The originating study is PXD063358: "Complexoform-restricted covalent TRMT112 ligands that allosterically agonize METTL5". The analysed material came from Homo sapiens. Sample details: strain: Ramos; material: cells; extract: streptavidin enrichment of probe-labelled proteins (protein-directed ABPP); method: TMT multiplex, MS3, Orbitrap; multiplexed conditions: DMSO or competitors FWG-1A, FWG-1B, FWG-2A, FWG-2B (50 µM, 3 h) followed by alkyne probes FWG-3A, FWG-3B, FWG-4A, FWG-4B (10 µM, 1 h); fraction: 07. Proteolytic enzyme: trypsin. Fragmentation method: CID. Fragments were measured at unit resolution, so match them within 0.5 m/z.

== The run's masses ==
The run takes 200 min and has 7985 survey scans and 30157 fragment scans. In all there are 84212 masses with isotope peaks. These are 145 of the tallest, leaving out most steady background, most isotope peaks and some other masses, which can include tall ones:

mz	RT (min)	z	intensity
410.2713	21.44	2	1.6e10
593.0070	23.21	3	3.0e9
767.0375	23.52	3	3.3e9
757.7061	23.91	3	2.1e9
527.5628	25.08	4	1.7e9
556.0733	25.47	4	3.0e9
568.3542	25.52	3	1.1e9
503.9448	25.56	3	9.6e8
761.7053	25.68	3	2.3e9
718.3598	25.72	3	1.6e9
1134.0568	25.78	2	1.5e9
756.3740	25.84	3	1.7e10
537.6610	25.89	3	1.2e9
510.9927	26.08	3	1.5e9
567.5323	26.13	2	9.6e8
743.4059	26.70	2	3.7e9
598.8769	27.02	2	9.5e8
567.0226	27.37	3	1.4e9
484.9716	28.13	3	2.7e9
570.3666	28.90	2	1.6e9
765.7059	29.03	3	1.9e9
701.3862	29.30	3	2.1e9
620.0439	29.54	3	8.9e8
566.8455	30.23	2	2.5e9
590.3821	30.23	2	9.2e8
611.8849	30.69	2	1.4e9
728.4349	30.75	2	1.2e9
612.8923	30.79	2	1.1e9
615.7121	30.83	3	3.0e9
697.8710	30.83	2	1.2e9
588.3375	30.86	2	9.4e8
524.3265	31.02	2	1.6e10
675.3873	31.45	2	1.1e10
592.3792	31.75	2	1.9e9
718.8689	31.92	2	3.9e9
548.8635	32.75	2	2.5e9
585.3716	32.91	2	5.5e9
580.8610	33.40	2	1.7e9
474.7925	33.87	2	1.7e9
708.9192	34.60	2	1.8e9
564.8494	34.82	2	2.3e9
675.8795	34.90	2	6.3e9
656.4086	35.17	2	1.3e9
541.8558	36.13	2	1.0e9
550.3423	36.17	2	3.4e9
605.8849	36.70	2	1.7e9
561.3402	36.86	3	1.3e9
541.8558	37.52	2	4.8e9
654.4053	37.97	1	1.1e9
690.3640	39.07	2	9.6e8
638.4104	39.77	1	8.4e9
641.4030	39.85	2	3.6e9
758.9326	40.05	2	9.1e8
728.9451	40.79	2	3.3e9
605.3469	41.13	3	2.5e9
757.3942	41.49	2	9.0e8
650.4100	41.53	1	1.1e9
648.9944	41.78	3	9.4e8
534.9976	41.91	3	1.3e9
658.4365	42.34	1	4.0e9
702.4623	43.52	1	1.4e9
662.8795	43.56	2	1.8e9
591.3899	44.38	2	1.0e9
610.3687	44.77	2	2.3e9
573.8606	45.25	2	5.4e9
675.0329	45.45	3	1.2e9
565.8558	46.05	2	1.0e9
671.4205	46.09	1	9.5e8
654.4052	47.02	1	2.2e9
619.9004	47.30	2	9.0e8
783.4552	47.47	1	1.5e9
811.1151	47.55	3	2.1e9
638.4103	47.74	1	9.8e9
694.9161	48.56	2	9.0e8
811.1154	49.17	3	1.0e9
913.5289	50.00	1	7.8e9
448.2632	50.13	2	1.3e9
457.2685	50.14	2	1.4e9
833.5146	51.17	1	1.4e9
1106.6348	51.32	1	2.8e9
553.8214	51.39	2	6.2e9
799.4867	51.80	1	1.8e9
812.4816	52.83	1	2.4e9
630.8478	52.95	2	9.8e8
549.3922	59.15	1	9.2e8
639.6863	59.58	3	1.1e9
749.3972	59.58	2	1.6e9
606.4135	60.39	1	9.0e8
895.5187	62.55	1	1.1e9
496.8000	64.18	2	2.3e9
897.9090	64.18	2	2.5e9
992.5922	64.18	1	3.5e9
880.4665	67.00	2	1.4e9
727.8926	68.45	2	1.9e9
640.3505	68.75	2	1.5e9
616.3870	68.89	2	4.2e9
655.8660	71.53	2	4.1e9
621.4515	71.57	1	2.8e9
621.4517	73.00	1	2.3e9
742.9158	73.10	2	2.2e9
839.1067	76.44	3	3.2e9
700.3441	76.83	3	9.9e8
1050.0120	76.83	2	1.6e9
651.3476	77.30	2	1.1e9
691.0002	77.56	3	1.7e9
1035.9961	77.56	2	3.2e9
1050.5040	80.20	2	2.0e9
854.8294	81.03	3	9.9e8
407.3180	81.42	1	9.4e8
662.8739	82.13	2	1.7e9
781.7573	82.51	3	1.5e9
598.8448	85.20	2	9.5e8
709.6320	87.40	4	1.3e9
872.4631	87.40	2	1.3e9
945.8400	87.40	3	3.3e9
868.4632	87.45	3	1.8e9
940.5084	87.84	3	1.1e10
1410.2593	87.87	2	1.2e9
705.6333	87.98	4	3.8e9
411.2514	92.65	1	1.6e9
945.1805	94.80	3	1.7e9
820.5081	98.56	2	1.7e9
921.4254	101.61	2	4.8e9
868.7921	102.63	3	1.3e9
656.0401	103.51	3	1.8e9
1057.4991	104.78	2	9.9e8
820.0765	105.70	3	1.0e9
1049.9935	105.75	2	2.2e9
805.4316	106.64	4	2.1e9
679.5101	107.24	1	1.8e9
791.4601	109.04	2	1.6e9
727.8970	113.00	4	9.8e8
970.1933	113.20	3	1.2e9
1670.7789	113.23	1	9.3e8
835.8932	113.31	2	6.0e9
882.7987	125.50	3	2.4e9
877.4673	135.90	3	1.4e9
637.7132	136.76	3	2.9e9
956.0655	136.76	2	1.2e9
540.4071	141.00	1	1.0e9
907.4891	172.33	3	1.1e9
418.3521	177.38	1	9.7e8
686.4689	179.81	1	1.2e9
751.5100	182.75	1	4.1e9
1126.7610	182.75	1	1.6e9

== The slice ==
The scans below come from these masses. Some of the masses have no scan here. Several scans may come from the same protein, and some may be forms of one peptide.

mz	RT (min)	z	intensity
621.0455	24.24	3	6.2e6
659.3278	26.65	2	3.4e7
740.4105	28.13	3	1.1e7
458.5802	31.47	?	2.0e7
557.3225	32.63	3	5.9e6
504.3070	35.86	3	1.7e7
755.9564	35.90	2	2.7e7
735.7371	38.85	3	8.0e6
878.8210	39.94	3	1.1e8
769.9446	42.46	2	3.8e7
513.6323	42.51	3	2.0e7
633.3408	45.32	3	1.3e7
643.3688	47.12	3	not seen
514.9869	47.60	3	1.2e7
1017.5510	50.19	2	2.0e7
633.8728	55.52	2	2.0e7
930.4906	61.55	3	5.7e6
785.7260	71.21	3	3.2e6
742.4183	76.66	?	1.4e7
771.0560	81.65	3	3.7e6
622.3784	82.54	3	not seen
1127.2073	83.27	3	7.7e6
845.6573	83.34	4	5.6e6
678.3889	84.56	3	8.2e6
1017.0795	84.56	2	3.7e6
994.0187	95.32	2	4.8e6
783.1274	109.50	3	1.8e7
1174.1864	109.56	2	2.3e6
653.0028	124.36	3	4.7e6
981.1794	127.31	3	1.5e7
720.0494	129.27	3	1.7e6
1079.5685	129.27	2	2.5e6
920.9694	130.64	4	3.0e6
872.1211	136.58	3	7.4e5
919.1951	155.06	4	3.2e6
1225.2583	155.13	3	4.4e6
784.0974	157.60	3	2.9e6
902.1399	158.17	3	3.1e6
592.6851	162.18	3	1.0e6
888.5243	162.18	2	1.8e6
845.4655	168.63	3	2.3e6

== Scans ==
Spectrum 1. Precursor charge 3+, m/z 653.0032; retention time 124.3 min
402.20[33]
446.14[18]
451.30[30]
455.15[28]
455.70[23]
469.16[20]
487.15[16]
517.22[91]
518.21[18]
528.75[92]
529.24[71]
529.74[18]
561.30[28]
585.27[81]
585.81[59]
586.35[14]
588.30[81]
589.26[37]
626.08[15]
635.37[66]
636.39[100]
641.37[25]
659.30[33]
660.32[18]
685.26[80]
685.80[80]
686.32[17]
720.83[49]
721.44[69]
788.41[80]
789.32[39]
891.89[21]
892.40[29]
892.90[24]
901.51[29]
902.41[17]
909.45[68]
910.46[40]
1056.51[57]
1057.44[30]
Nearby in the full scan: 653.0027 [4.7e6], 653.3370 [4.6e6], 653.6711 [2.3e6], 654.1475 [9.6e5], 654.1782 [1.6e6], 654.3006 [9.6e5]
Sequences that fit:
  (tmtpro)-VEW(diox)SAFLEAADNLR	0.80
Peaks accounted for: 402.20 (y3) | 451.30 (y8^2) | 517.22 (y4) | 518.21 (y4 13C) | 585.27 (b7^2) | 588.30 (y5) | 589.26 (y5 13C) | 641.37 (y6-H2O) | 659.30 (y6) | 660.32 (y6 13C) | 685.26 (b9^2) | 720.83 (b10^2) | 788.41 (y7) | 789.32 (y7 13C) | 891.89 (b13^2) | 901.51 (y8) | 902.41 (y8 13C) | 909.45 (b5) | 910.46 (b5 13C) | 1056.51 (b6) | 1057.44 (b6 13C)

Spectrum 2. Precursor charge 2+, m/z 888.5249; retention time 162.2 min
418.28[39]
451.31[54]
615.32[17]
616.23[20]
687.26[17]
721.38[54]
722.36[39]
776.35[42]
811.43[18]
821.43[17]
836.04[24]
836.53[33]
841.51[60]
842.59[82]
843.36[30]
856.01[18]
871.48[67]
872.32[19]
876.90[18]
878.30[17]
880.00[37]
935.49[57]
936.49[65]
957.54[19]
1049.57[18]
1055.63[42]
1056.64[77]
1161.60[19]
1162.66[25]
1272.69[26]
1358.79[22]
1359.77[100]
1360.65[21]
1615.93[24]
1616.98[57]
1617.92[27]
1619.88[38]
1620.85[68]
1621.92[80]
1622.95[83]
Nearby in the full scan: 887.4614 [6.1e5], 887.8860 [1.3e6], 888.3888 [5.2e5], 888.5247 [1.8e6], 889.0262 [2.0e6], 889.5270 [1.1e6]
Sequences that fit:
  (tmtpro)-LSTDVDLIVEVLR	0.90
Peaks accounted for: 418.28 (b1) | 615.32 (y5) | 721.38 (b4) | 841.51 (y7) | 880.00 (parent-H2O^2) | 935.49 (b6) | 1055.63 (y9) | 1161.60 (b8) | 1358.79 (y12)

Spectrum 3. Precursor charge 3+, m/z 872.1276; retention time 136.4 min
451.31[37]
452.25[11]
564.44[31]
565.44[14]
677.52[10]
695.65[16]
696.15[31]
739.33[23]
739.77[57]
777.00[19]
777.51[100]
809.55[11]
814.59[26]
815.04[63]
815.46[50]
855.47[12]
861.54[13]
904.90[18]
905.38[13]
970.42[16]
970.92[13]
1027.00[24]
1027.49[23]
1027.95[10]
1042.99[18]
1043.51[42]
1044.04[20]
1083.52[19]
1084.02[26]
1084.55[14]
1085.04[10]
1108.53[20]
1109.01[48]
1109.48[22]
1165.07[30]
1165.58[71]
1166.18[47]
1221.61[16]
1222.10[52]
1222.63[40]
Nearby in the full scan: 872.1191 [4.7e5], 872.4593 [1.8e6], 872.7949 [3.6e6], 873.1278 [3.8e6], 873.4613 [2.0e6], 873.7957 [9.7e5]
Sequences that fit: unidentified

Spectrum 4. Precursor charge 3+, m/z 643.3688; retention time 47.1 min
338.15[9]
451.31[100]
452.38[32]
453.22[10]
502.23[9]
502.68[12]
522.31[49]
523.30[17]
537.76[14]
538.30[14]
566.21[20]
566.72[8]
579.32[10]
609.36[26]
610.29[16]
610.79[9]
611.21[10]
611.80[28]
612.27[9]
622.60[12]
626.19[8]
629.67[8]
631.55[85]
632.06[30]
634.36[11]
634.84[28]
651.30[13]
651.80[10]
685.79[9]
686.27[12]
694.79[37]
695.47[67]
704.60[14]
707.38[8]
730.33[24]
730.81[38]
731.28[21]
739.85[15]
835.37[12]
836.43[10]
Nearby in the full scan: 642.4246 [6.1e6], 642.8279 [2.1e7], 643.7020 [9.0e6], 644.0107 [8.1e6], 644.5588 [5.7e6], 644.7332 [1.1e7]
Sequences that fit:
  (tmtpro)-LASAQEVAGSTSAK(tmtpro)	0.60
Peaks accounted for: 451.31 (y1) | 452.38 (y1 13C) | 502.23 (b7^2) | 522.31 (y2) | 523.30 (y2 13C) | 537.76 (b8^2) | 566.21 (b9^2) | 609.36 (y3) | 694.79 (b12-H2O^2)

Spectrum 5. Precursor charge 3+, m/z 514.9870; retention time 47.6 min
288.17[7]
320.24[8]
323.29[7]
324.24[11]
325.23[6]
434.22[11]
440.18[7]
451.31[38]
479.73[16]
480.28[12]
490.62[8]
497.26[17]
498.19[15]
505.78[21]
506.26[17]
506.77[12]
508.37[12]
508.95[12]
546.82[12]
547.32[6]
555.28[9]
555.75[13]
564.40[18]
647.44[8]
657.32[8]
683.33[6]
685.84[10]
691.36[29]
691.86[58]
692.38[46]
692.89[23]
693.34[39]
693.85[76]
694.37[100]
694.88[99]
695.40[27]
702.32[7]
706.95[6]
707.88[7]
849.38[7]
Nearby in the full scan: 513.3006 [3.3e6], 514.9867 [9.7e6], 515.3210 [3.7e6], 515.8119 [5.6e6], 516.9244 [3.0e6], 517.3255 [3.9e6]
Sequences that fit:
  (tmtpro)-EREFLLK(tmtpro)	0.80
  (tmtpro)-EREFLIK(tmtpro)	0.05
Leucine and isoleucine cannot be told apart here.
Peaks accounted for (first sequence): 451.31 (y1) | 508.95 (parent-H2O^3) | 555.75 (y6^2) | 564.40 (y2) | 691.36 (a3) | 702.32 (b3-NH3) | 849.38 (b4-NH3)

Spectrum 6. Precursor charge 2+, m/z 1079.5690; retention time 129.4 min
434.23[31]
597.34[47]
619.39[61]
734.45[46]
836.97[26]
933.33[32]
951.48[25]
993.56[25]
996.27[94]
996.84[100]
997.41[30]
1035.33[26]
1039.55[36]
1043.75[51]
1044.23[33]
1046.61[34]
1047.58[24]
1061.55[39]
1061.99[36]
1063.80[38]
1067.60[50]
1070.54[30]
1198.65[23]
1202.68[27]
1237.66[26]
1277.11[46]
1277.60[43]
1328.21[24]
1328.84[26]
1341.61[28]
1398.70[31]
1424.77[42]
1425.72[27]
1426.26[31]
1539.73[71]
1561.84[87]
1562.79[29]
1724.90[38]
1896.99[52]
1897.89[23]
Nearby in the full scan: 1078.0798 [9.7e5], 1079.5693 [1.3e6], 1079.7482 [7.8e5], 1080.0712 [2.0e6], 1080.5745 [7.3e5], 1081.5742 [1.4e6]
Sequences that fit:
  (tmtpro)-EYPNLSTSLDDAFLLR	0.90
Peaks accounted for: 434.23 (b1) | 597.34 (b2) | 619.39 (y5) | 734.45 (y6) | 1070.54 (parent-H2O^2) | 1237.66 (y11) | 1424.77 (b10) | 1425.72 (b10 13C) | 1539.73 (b11) | 1561.84 (y14) | 1562.79 (y14 13C) | 1724.90 (y15)

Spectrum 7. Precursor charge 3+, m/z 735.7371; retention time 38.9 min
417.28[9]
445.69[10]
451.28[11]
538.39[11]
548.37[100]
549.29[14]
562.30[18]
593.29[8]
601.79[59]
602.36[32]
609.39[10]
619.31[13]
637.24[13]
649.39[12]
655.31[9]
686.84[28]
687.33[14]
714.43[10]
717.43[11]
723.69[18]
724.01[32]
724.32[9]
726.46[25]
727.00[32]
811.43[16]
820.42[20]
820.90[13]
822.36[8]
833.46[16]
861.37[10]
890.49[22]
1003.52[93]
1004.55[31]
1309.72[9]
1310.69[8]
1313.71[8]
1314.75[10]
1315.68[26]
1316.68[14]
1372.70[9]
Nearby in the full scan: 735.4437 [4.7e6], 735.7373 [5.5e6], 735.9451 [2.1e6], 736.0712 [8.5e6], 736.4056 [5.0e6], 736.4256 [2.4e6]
Sequences that fit:
  (tmtpro)-GSLPDTQPSQGPSTPK(tmtpro)	0.90
Peaks accounted for: 417.28 (y5^2) | 445.69 (y6^2) | 451.28 (y1) | 548.37 (y2) | 549.29 (y2 13C) | 562.30 (b3) | 601.79 (y9^2) | 649.39 (y3) | 686.84 (b11^2) | 726.46 (b12-H2O^2) | 820.42 (b14-H2O^2) | 822.36 (y13^2) | 833.46 (y5) | 890.49 (y6) | 1003.52 (b7) | 1004.55 (b7 13C) | 1313.71 (y10-NH3) | 1315.68 (b10) | 1316.68 (b10 13C) | 1372.70 (b11)

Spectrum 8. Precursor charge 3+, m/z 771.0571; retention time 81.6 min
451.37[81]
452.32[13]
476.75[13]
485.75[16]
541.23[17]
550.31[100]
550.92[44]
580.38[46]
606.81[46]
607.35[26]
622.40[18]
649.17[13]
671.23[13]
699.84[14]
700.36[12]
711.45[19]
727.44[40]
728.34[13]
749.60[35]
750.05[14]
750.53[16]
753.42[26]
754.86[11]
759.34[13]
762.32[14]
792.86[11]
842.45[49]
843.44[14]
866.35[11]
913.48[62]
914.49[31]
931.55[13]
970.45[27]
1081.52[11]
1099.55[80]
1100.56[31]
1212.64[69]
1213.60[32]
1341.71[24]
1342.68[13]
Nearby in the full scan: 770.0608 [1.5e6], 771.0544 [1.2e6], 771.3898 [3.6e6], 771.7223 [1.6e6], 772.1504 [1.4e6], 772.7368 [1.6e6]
Sequences that fit:
  (tmtpro)-GLM(ox)YQWIEQDM(ox)EK(tmtpro)	0.99
Peaks accounted for: 451.37 (y1) | 452.32 (y1 13C) | 485.75 (y5^2) | 541.23 (b6-H2O^2 or y6-H2O^2) | 550.31 (y6^2 or b6^2) | 580.38 (y2) | 606.81 (y7^2 or b7^2) | 622.40 (b3) | 671.23 (b8^2) | 699.84 (y8^2) | 727.44 (y3) | 728.34 (y3 13C) | 754.86 (y9-H2O^2) | 792.86 (b10^2) | 842.45 (y4) | 843.44 (y4 13C) | 866.35 (b11^2) | 913.48 (b5) | 914.49 (b5 13C) | 970.45 (y5) | 1081.52 (b6-H2O or y6-H2O) | 1099.55 (y6 or b6) | 1212.64 (y7 or b7) | 1341.71 (b8) | 1342.68 (b8 13C)

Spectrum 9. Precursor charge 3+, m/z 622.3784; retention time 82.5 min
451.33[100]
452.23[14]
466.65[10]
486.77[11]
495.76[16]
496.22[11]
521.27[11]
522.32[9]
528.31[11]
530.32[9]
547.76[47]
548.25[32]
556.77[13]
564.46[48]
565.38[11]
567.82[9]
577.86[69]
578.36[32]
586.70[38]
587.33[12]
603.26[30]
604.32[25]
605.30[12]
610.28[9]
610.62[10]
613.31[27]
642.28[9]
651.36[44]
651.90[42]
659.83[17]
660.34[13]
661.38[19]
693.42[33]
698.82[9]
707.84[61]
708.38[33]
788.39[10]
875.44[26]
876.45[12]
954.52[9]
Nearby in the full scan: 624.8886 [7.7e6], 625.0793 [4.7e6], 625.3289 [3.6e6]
Sequences that fit:
  (tmtpro)-LIQESPTVELK(tmtpro)	0.95
  (tmtpro)-IEGAIDIREIK(tmtpro)	0.05
The fragments do not clearly separate these candidates.
Peaks accounted for (first sequence): 451.33 (y1) | 452.23 (y1 13C) | 486.77 (b6^2 or y6-H2O^2) | 495.76 (y6^2) | 528.31 (b7-H2O^2) | 564.46 (y2) | 565.38 (y2 13C) | 577.86 (b8-H2O^2) | 586.70 (b8^2) | 651.36 (b9^2) | 693.42 (y3) | 707.84 (b10^2) | 788.39 (b4) | 875.44 (b5) | 876.45 (b5 13C)

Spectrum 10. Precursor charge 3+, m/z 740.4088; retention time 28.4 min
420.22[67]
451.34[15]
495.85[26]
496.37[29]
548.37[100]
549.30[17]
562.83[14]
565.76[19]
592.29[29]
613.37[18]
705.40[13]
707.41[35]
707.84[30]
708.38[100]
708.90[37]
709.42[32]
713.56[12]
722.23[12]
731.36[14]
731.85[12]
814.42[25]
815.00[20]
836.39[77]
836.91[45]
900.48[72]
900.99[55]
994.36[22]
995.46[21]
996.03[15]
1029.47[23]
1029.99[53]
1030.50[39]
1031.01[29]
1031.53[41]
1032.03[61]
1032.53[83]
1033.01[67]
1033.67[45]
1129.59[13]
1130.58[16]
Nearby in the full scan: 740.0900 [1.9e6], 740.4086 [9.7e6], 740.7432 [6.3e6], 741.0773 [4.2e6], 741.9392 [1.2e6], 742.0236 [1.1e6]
Sequences that fit:
  (tmtpro)-N(deam)GDIC(cam)ETSGK(tmtpro)PK(tmtpro)	0.98
Peaks accounted for: 420.22 (b1) | 451.34 (y1) | 548.37 (y2) | 549.30 (y2 13C) | 562.83 (y5^2) | 592.29 (b3) | 613.37 (y6^2) | 705.40 (b4) | 814.42 (y9^2) | 836.39 (b10^2) | 900.48 (y11^2) | 994.36 (b6)

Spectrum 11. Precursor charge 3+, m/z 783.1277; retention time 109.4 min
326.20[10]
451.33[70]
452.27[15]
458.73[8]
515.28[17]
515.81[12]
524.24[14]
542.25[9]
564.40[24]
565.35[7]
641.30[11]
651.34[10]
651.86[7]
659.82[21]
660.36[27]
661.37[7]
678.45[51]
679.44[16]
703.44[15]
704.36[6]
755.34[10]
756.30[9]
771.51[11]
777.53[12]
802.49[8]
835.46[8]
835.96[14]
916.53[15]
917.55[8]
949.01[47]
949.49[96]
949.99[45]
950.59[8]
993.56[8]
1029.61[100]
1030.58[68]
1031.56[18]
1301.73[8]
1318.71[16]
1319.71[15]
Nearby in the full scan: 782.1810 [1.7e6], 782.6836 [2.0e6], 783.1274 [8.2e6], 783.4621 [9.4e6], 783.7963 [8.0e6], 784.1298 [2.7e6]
Sequences that fit:
  (tmtpro)-AVVEVNIPVESEVNLK(tmtpro)	0.99
Peaks accounted for: 451.33 (y1) | 452.27 (y1 13C) | 458.73 (b6^2) | 515.28 (b7^2) | 564.40 (y2) | 565.35 (y2 13C) | 651.34 (y9-NH3^2 or y9-H2O^2) | 659.82 (y9^2) | 678.45 (y3) | 679.44 (y3 13C) | 703.44 (b4) | 704.36 (b4 13C) | 777.53 (y4) | 802.49 (b5) | 835.96 (b13^2) | 916.53 (b6) | 917.55 (b6 13C) | 949.49 (b15^2) | 993.56 (y6) | 1029.61 (b7) | 1030.58 (b7 13C) | 1301.73 (y9-NH3) | 1318.71 (y9) | 1319.71 (y9 13C)

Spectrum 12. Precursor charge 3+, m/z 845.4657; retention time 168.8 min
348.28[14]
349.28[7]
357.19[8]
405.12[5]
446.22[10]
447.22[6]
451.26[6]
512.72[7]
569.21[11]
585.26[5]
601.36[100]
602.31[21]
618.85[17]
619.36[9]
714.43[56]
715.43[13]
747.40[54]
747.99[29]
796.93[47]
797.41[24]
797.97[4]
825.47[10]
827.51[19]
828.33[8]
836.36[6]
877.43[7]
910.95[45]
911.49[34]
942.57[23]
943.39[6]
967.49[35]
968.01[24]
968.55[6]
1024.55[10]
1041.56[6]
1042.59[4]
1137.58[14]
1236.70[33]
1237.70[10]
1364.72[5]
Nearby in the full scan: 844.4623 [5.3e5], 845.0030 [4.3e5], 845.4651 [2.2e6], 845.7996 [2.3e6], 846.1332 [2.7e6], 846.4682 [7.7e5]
Sequences that fit:
  (tmtpro)-IMQEAFLVQEVVELPVTER	0.99
Peaks accounted for: 405.12 (y3) | 601.36 (y5) | 602.31 (y5 13C) | 618.85 (b8^2) | 714.43 (y6) | 715.43 (y6 13C) | 747.40 (b10^2) | 796.93 (b11^2) | 825.47 (y7-H2O) | 877.43 (b5) | 910.95 (b13^2) | 942.57 (y8) | 943.39 (y8 13C) | 967.49 (b14^2) | 1024.55 (b6) | 1041.56 (y9) | 1042.59 (y9 13C) | 1137.58 (b7) | 1236.70 (b8) | 1237.70 (b8 13C) | 1364.72 (b9)

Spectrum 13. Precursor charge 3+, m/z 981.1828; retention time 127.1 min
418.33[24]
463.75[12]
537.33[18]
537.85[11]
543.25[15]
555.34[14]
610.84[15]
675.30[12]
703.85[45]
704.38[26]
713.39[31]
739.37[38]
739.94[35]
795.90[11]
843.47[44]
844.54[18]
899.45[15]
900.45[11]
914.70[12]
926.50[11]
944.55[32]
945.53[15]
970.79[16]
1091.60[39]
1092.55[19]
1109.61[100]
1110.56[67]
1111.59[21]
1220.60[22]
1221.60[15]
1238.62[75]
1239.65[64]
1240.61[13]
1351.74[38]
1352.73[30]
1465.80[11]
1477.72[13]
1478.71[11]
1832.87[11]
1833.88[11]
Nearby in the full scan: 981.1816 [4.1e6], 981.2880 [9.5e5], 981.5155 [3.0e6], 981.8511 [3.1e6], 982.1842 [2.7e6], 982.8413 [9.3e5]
Sequences that fit:
  (tmtpro)-LPDNVTFEEGALIEPLSVGIHAC(cam)R	0.99
Peaks accounted for: 418.33 (b1) | 543.25 (y4) | 555.34 (y10^2) | 610.84 (b8^2 or y11-H2O^2) | 703.85 (b10^2) | 713.39 (y6) | 739.37 (b11^2) | 795.90 (b12^2) | 843.47 (b5) | 844.54 (b5 13C) | 899.45 (y8) | 900.45 (y8 13C) | 944.55 (b6) | 945.53 (b6 13C) | 1091.60 (b7) | 1109.61 (y10) | 1110.56 (y10 13C) | 1220.60 (b8) | 1238.62 (y11) | 1239.65 (y11 13C) | 1351.74 (y12) | 1352.73 (y12 13C) | 1477.72 (b11) | 1478.71 (b11 13C) | 1832.87 (b14) | 1833.88 (b14 13C)

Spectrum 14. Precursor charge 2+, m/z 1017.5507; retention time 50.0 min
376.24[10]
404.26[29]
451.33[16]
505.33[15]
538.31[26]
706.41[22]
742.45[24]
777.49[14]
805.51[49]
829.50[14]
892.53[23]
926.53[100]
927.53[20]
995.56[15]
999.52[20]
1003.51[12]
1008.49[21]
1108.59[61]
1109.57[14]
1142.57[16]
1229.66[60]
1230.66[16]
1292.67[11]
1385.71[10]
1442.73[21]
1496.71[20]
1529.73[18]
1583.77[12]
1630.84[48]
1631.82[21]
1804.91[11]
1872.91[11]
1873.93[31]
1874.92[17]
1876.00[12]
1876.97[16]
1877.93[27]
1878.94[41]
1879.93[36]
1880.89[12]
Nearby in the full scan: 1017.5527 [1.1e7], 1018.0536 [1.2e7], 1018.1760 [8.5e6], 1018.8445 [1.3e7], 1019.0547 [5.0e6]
Sequences that fit:
  (tmtpro)-VTSGGVSESPSGFSK(tmtpro)	0.99
Peaks accounted for: 376.24 (a1) | 404.26 (b1) | 451.33 (y1) | 505.33 (b2) | 538.31 (y2) | 706.41 (b5) | 742.45 (y4) | 777.49 (a6) | 805.51 (b6) | 829.50 (y5) | 892.53 (b7) | 926.53 (y6) | 927.53 (y6 13C) | 995.56 (y7-H2O) | 1003.51 (b8-H2O) | 1008.49 (parent-H2O^2) | 1108.59 (b9) | 1109.57 (b9 13C) | 1142.57 (y8) | 1229.66 (y9) | 1230.66 (y9 13C) | 1292.67 (b11) | 1385.71 (y11) | 1442.73 (y12) | 1496.71 (b13) | 1529.73 (y13) | 1583.77 (b14) | 1630.84 (y14) | 1631.82 (y14 13C)

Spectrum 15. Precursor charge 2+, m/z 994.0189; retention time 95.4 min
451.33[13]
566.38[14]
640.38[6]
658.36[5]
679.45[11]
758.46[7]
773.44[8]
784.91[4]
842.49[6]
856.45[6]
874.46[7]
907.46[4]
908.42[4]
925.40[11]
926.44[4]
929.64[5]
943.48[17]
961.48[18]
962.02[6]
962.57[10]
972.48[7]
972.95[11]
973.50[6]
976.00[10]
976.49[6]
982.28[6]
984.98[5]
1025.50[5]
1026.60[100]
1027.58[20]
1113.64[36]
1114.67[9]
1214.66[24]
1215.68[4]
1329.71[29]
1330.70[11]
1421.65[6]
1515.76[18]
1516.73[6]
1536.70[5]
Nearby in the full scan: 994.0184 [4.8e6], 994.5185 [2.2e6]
Sequences that fit:
  TGLSLWDTSPSYIDK(tmtpro)	0.99
Peaks accounted for: 451.33 (y1) | 566.38 (y2) | 640.38 (b6-H2O) | 658.36 (b6) | 679.45 (y3) | 758.46 (y10^2) | 773.44 (b7) | 842.49 (y4) | 856.45 (b8-H2O) | 874.46 (b8) | 929.64 (y5) | 943.48 (b9-H2O or y14^2) | 961.48 (b9) | 984.98 (parent-H2O^2) | 1026.60 (y6) | 1027.58 (y6 13C) | 1113.64 (y7) | 1114.67 (y7 13C) | 1214.66 (y8) | 1215.68 (y8 13C) | 1329.71 (y9) | 1330.70 (y9 13C) | 1421.65 (b13) | 1515.76 (y10) | 1516.73 (y10 13C) | 1536.70 (b14)

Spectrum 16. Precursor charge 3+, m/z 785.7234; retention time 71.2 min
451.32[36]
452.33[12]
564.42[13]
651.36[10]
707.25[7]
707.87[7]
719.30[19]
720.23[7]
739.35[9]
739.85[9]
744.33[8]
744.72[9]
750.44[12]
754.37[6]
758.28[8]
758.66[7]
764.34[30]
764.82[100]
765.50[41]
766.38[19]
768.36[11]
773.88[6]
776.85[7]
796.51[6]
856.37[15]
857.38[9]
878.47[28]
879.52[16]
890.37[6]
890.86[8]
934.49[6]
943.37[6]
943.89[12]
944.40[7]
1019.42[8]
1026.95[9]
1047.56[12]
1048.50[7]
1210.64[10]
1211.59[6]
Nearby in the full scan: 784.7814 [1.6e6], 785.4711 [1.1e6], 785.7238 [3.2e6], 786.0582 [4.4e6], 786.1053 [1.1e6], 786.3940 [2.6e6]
Sequences that fit:
  (tmtpro)-FTPDIPTM(ox)LYHGTQEER	0.90
Peaks accounted for: 719.30 (y6) | 720.23 (y6 13C) | 739.35 (y12^2) | 750.44 (b10^2) | 765.50 (b4) | 766.38 (b4 13C) | 856.37 (y7) | 857.38 (y7 13C) | 878.47 (b5) | 879.52 (b5 13C) | 943.89 (y16-NH3^2 or y16-H2O^2) | 1019.42 (y8) | 1026.95 (b15^2)

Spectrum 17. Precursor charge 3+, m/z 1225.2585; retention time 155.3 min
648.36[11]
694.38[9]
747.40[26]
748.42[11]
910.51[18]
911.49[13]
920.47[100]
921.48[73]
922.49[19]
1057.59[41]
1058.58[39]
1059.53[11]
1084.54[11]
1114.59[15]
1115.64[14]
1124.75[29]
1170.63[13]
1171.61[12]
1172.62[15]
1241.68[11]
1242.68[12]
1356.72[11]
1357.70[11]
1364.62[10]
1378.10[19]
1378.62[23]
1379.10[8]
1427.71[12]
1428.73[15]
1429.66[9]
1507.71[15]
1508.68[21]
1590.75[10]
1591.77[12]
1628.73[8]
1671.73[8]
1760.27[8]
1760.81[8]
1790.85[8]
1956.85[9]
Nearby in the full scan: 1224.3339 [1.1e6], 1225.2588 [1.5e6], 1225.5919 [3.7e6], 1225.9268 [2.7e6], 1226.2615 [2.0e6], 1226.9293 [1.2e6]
Sequences that fit:
  (tmtpro)-DVEVYGFDYDYTLAQYADALHPEIFSTAR	0.90
Peaks accounted for: 648.36 (b3) | 694.38 (y6) | 747.40 (b4) | 748.42 (b4 13C) | 910.51 (b5) | 911.49 (b5 13C) | 920.47 (y8) | 921.48 (y8 13C) | 1057.59 (y9) | 1084.54 (y19^2) | 1114.59 (b7) | 1170.63 (y10) | 1171.61 (y10 13C) | 1241.68 (y11) | 1356.72 (y12) | 1357.70 (y12 13C) | 1378.10 (b21^2) | 1427.71 (y13) | 1507.71 (b10) | 1590.75 (y14) | 1591.77 (y14 13C)

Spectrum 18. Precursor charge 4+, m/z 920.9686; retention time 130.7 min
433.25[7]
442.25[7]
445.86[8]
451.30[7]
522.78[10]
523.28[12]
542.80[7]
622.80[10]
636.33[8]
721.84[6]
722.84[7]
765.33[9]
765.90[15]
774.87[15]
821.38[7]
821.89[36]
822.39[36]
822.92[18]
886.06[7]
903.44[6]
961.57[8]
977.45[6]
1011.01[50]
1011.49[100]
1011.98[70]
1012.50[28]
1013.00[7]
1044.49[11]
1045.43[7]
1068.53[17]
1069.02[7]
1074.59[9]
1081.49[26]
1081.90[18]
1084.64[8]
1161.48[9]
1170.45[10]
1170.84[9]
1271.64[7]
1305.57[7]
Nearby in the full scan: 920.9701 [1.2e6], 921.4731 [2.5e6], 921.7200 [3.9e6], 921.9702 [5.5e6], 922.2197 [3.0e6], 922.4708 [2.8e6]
Sequences that fit:
  (tmtpro)-GAPLAQELC(cam)SESIPVPSPLC(cam)PEPPGYTGPVTR	0.60
Peaks accounted for: 433.25 (b2) | 522.78 (y10^2) | 622.80 (b9^2) | 977.45 (b16^2) | 1011.49 (y19^2) | 1011.98 (b17-H2O^2) | 1044.49 (y10) | 1045.43 (y10 13C) | 1084.64 (b8)

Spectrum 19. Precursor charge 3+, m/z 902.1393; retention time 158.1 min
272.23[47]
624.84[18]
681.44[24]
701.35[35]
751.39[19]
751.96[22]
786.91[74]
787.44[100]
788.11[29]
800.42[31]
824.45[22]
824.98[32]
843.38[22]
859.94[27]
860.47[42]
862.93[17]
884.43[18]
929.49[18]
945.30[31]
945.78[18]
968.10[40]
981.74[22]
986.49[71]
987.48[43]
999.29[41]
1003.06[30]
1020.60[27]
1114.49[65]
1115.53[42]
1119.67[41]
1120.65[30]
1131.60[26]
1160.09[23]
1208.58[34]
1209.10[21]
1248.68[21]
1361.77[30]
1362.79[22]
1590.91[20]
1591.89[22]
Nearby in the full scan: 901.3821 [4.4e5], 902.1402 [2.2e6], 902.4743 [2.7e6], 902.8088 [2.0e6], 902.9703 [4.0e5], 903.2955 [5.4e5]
Sequences that fit:
  (tmtpro)-LGDFGLLVELGTAGAGEVQEGDPR	0.90
Peaks accounted for: 272.23 (y2) | 624.84 (b9^2) | 681.44 (b10^2) | 701.35 (y6) | 751.39 (b12-H2O^2) | 786.91 (b13-H2O^2) | 800.42 (y7) | 824.45 (b14^2) | 843.38 (y17^2) | 860.47 (b15^2) | 929.49 (y8) | 986.49 (y9) | 987.48 (y9 13C) | 1020.60 (b7) | 1114.49 (y11) | 1119.67 (b8) | 1120.65 (b8 13C) | 1131.60 (b20^2) | 1160.09 (b21^2) | 1248.68 (b9) | 1361.77 (b10) | 1362.79 (b10 13C) | 1590.91 (b13) | 1591.89 (b13 13C)

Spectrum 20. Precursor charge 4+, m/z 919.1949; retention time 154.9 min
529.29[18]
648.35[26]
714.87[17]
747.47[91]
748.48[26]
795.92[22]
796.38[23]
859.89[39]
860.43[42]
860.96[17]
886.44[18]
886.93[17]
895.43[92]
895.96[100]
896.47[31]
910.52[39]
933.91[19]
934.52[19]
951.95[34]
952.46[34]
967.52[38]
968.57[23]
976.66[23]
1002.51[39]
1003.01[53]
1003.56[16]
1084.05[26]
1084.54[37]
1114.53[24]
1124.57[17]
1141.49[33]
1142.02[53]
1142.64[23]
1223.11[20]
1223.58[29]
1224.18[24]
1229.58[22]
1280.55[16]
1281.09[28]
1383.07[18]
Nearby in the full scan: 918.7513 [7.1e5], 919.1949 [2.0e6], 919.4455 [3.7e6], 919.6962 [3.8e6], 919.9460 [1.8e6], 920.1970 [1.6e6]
The same neutral mass as scan 17, at another charge and at about the same time. Shared peaks include scan 17's b3, b4, b5, b7 and y19^2.
Sequences that fit:
  (tmtpro)-DVEVYGFDYDYTLAQYADALHPEIFSTAR	0.99
Peaks accounted for: 529.29 (y9^2) | 648.35 (b3) | 747.47 (b4) | 748.48 (b4 13C) | 796.38 (y14^2) | 859.89 (y15^2) | 886.44 (y16-H2O^2 or b12^2) | 895.43 (y16^2) | 910.52 (b5) | 952.46 (y17^2) | 967.52 (b6) | 968.57 (b6 13C) | 976.66 (y25^3) | 1003.01 (y18^2) | 1084.54 (y19^2) | 1114.53 (b7) | 1142.02 (y20^2) | 1223.11 (y21^2) | 1229.58 (b8) | 1281.09 (y22^2) | 1383.07 (y24^2)

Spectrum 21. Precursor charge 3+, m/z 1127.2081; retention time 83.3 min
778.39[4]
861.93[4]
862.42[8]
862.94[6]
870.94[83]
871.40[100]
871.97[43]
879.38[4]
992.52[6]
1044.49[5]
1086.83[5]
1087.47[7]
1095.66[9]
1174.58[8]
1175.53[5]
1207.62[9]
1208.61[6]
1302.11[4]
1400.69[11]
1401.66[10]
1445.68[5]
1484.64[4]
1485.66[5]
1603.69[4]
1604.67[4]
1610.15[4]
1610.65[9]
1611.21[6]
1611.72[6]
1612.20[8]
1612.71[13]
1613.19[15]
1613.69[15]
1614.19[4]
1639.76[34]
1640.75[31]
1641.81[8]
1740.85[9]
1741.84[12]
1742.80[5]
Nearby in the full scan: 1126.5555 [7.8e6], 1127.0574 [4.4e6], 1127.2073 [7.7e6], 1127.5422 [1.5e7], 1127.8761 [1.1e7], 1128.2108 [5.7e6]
Sequences that fit:
  (tmtpro)-GEASETLQSPGYDPSRPESFFQQSFQR	0.90
Peaks accounted for: 778.39 (b5) | 861.93 (y14-H2O^2) | 871.40 (y14^2) | 879.38 (b6) | 992.52 (b7) | 1174.58 (y9) | 1175.53 (y9 13C) | 1207.62 (b9) | 1208.61 (b9 13C) | 1302.11 (y22^2) | 1400.69 (y11) | 1401.66 (y11 13C) | 1639.76 (b13) | 1640.75 (b13 13C) | 1740.85 (y14) | 1741.84 (y14 13C)

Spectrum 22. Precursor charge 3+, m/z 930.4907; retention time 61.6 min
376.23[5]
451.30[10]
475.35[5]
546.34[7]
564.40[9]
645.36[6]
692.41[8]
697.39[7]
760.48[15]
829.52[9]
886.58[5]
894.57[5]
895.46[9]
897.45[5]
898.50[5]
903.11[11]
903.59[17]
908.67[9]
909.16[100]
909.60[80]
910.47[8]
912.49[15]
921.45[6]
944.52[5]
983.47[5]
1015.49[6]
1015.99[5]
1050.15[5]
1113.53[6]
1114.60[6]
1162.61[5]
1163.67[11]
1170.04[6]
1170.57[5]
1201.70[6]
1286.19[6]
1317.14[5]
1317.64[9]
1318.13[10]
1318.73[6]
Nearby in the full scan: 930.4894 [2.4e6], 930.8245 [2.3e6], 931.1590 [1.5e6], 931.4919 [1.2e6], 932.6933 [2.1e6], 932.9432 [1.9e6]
Sequences that fit:
  (tmtpro)-AVAVDSTGTYM(ox)ATSGLDHQLK(tmtpro)	0.99
Peaks accounted for: 376.23 (b1) | 451.30 (y1) | 475.35 (b2) | 564.40 (y2) | 645.36 (b4) | 692.41 (y3) | 760.48 (b5) | 829.52 (y4) | 912.49 (y14-H2O^2) | 921.45 (y14^2) | 944.52 (y5) | 1015.49 (y16^2) | 1114.60 (y7) | 1170.04 (b20^2) | 1201.70 (y8)

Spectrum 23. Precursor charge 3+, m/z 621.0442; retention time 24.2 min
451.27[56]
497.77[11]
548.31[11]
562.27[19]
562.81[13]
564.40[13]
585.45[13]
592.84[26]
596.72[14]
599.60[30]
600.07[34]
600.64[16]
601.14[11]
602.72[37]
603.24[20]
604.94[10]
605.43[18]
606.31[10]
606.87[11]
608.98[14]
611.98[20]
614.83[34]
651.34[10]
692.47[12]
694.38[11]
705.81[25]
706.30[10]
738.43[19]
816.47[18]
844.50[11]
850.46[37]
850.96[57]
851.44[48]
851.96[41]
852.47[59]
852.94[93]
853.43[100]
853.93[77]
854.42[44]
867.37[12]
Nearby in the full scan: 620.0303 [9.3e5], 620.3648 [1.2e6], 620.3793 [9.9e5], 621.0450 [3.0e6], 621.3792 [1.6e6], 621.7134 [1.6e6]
Sequences that fit:
  (tmtpro)-K(tmtpro)QEESSLK(tmtpro)	0.99
Peaks accounted for: 451.27 (y1) | 497.77 (b3^2) | 562.27 (b4^2) | 564.40 (y2) | 651.34 (y3) | 705.81 (b7^2) | 738.43 (y4) | 867.37 (y5)

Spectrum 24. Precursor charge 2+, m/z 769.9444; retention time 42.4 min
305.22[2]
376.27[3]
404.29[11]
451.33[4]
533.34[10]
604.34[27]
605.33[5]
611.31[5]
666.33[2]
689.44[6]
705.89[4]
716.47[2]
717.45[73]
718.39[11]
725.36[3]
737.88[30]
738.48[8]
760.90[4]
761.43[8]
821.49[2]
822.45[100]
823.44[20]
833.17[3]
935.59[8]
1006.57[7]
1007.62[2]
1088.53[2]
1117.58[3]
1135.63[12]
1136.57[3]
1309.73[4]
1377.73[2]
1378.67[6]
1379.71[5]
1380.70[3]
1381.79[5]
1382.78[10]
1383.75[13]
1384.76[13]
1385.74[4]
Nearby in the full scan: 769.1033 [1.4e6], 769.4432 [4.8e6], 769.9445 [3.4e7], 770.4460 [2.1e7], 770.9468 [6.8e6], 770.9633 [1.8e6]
Sequences that fit:
  (tmtpro)-VEAIPNC(cam)K(tmtpro)	0.99
Peaks accounted for: 376.27 (a1) | 404.29 (b1) | 451.33 (y1) | 533.34 (b2) | 604.34 (b3) | 605.33 (b3 13C) | 611.31 (y2) | 689.44 (a4) | 717.45 (b4) | 718.39 (b4 13C) | 725.36 (y3) | 760.90 (parent-H2O^2) | 822.45 (y4) | 823.44 (y4 13C) | 935.59 (y5) | 1006.57 (y6) | 1007.62 (y6 13C) | 1088.53 (b7) | 1117.58 (y7-H2O) | 1135.63 (y7) | 1136.57 (y7 13C)

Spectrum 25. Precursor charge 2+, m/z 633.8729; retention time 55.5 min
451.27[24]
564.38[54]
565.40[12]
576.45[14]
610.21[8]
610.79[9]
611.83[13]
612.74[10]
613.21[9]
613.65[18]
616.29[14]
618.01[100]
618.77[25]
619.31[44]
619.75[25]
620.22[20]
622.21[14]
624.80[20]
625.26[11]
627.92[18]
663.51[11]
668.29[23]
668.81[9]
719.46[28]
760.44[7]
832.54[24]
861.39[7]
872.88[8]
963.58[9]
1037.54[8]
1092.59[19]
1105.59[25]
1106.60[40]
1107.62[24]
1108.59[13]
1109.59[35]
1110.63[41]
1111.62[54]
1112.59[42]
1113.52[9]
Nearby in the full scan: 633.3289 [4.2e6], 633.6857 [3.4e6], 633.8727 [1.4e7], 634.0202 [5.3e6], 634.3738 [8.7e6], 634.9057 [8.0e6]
Sequences that fit:
  (tmtpro)-TTLVIMER	0.90
Peaks accounted for: 624.80 (parent-H2O^2) | 719.46 (b4) | 760.44 (y6) | 832.54 (b5) | 861.39 (y7) | 963.58 (b6) | 1092.59 (b7)

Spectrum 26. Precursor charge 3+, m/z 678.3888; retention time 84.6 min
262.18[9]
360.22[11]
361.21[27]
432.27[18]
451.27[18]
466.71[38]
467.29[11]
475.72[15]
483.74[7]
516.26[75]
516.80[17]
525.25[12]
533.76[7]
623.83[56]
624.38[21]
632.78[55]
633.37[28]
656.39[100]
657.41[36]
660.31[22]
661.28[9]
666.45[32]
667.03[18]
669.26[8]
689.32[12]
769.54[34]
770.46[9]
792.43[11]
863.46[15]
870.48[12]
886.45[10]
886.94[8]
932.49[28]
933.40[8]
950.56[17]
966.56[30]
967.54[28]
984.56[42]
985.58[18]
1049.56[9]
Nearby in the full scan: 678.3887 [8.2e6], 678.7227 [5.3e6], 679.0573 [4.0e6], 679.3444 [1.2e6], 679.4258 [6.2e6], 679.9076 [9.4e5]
Sequences that fit:
  (tmtpro)-TLSADASVNTLPVVVSR	0.99
Peaks accounted for: 262.18 (y2) | 361.21 (y3) | 432.27 (b6^2) | 475.72 (b7^2) | 483.74 (y9-H2O^2) | 516.26 (b8-H2O^2) | 525.25 (b8^2) | 623.83 (b10-H2O^2) | 632.78 (b10^2) | 656.39 (y6) | 657.41 (y6 13C) | 689.32 (b11^2) | 769.54 (y7) | 770.46 (y7 13C) | 792.43 (b5) | 863.46 (b6) | 870.48 (y8) | 886.45 (b15^2) | 932.49 (b7-H2O) | 933.40 (b7-H2O 13C) | 950.56 (b7) | 966.56 (y9-H2O) | 984.56 (y9) | 985.58 (y9 13C) | 1049.56 (b8)

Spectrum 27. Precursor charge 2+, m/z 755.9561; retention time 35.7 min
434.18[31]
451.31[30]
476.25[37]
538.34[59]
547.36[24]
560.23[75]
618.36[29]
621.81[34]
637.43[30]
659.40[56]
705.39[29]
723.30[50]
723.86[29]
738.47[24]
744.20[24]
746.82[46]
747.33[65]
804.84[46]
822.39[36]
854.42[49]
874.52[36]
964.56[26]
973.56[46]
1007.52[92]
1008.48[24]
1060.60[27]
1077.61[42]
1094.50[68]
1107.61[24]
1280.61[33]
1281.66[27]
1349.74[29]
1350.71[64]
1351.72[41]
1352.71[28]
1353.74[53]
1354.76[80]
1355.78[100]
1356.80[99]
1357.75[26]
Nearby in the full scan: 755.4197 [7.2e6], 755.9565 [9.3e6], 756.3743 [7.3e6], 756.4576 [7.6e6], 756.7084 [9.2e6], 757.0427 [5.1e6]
Sequences that fit:
  (tmtpro)-ELAQQVSK(tmtpro)	0.99
Peaks accounted for: 434.18 (b1) | 451.31 (y1) | 538.34 (y2) | 547.36 (b2) | 618.36 (b3) | 637.43 (y3) | 747.33 (parent-H2O^2) | 874.52 (b5) | 964.56 (y6) | 973.56 (b6) | 1060.60 (b7) | 1077.61 (y7)

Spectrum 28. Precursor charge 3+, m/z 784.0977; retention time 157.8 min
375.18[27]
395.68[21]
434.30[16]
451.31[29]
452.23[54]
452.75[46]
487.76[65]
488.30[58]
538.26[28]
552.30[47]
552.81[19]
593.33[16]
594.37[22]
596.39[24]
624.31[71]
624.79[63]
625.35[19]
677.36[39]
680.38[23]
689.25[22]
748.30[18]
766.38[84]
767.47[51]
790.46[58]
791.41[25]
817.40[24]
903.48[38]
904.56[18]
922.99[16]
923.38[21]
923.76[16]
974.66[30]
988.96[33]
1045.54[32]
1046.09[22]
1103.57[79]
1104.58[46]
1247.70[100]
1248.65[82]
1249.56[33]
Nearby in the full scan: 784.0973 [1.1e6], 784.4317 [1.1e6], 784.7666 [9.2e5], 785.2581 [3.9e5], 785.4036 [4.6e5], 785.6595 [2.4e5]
Sequences that fit:
  (tmtpro)-TGDVLLAEPADFESLLLSR	0.90
Peaks accounted for: 375.18 (y3) | 395.68 (b5^2) | 488.30 (y4) | 624.31 (y11^2) | 677.36 (b4) | 689.25 (y12^2) | 790.46 (b5) | 791.41 (b5 13C) | 817.40 (y7) | 903.48 (b6) | 904.56 (b6 13C) | 922.99 (b15-H2O^2) | 974.66 (b7) | 988.96 (b16^2) | 1045.54 (b17^2) | 1103.57 (b8) | 1104.58 (b8 13C) | 1247.70 (y11) | 1248.65 (y11 13C)

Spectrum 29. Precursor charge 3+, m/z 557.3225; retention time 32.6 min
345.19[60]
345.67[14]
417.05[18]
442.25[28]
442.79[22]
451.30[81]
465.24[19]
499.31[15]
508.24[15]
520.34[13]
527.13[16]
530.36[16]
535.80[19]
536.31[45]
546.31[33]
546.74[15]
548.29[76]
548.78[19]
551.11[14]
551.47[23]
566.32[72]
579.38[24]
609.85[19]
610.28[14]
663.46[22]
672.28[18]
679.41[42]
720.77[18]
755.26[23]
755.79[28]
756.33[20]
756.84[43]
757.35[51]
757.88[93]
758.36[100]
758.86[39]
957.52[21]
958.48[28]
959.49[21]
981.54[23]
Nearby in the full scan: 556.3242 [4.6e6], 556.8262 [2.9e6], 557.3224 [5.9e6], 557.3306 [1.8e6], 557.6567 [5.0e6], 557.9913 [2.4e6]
Sequences that fit:
  (tmtpro)-RLDC(cam)LEQK(tmtpro)	0.90
Peaks accounted for: 345.19 (b3^2) | 451.30 (y1) | 546.74 (b6^2) | 548.78 (y6^2) | 551.47 (parent-H2O^3) | 579.38 (y2) | 610.28 (b7^2) | 981.54 (y5)

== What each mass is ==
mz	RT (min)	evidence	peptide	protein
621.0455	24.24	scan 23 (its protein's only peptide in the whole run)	(tmtpro)-K(tmtpro)QEESSLK(tmtpro)	WNK1 (rests on one peptide)
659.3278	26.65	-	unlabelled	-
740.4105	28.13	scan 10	(tmtpro)-N(deam)GDIC(cam)ETSGK(tmtpro)PK(tmtpro)	SMN1
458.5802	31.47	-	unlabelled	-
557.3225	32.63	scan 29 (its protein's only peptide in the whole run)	(tmtpro)-RLDC(cam)LEQK(tmtpro)	CEP44 (rests on one peptide)
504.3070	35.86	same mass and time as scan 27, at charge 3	(tmtpro)-ELAQQVSK(tmtpro)	DDX51
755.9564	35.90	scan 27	(tmtpro)-ELAQQVSK(tmtpro)	DDX51
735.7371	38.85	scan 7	(tmtpro)-GSLPDTQPSQGPSTPK(tmtpro)	KIF18B
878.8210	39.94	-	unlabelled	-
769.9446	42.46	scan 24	(tmtpro)-VEAIPNC(cam)K(tmtpro)	SLC1A4
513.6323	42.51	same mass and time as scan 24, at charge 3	(tmtpro)-VEAIPNC(cam)K(tmtpro)	SLC1A4
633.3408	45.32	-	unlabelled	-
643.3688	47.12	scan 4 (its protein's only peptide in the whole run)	(tmtpro)-LASAQEVAGSTSAK(tmtpro) (uncertain)	C1orf174, if the peptide is right (rests on one peptide)
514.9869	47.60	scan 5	(tmtpro)-EREFLLK(tmtpro) (I or L uncertain)	TXLNG (or a close relative)
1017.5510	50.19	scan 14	(tmtpro)-VTSGGVSESPSGFSK(tmtpro)	CHEK1
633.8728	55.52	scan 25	(tmtpro)-TTLVIMER	KPNB1
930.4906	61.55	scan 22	(tmtpro)-AVAVDSTGTYM(ox)ATSGLDHQLK(tmtpro)	WDR46
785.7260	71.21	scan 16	(tmtpro)-FTPDIPTM(ox)LYHGTQEER	HELLS
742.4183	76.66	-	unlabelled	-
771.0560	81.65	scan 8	(tmtpro)-GLM(ox)YQWIEQDM(ox)EK(tmtpro)	NT5DC2
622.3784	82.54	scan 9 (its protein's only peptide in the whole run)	(tmtpro)-LIQESPTVELK(tmtpro)	CEP57 (rests on one peptide)
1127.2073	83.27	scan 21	(tmtpro)-GEASETLQSPGYDPSRPESFFQQSFQR	PKMYT1
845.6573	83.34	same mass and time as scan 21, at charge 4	(tmtpro)-GEASETLQSPGYDPSRPESFFQQSFQR	PKMYT1
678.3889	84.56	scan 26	(tmtpro)-TLSADASVNTLPVVVSR	LARP4B
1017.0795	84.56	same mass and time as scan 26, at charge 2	(tmtpro)-TLSADASVNTLPVVVSR	LARP4B
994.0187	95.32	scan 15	TGLSLWDTSPSYIDK(tmtpro)	CHEK1
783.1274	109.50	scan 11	(tmtpro)-AVVEVNIPVESEVNLK(tmtpro)	HELLS
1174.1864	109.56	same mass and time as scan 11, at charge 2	(tmtpro)-AVVEVNIPVESEVNLK(tmtpro)	HELLS
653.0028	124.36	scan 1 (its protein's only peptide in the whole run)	(tmtpro)-VEW(diox)SAFLEAADNLR (uncertain)	TRMT112, if the peptide is right (rests on one peptide)
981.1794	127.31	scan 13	(tmtpro)-LPDNVTFEEGALIEPLSVGIHAC(cam)R	SORD
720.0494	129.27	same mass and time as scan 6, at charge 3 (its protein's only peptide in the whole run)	(tmtpro)-EYPNLSTSLDDAFLLR	TTPAL (rests on one peptide)
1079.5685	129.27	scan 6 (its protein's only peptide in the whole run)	(tmtpro)-EYPNLSTSLDDAFLLR	TTPAL (rests on one peptide)
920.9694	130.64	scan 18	(tmtpro)-GAPLAQELC(cam)SESIPVPSPLC(cam)PEPPGYTGPVTR (uncertain)	KIF18B, if the peptide is right
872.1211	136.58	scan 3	unlabelled	-
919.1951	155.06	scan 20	(tmtpro)-DVEVYGFDYDYTLAQYADALHPEIFSTAR	NT5DC2
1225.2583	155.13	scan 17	(tmtpro)-DVEVYGFDYDYTLAQYADALHPEIFSTAR	NT5DC2
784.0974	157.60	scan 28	(tmtpro)-TGDVLLAEPADFESLLLSR	DDX20
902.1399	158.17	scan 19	(tmtpro)-LGDFGLLVELGTAGAGEVQEGDPR	PKMYT1
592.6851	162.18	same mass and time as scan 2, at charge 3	(tmtpro)-LSTDVDLIVEVLR	LARP4B
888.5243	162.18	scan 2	(tmtpro)-LSTDVDLIVEVLR	LARP4B
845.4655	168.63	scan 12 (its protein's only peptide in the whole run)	(tmtpro)-IMQEAFLVQEVVELPVTER	TBC1D10A (rests on one peptide)

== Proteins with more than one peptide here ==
- Scans 2 and 26: 2 peptides of La-related protein 4B (LARP4B, Q92615). These scans cover residues 203-215 and 566-582 of its 738 residues.
- Scans 8, 17 and 20: 2 peptides of 5'-nucleotidase domain-containing protein 2 (NT5DC2, Q9H857). These scans cover residues 66-94 and 230-242 of its 520 residues.
- Scans 11 and 16: 2 peptides of Lymphoid-specific helicase (HELLS, Q9NRZ9). These scans cover residues 293-309 and 544-559 of its 838 residues.
- Scans 14 and 15: 2 peptides of Serine/threonine-protein kinase Chk1 (CHEK1, O14757). These scans cover residues 278-292 and 323-337 of its 476 residues.
- Scans 19 and 21: 2 peptides of Membrane-associated tyrosine- and threonine-specific cdc2-inhibitory kinase (PKMYT1, Q99640). These scans cover residues 86-112 and 249-272 of its 499 residues.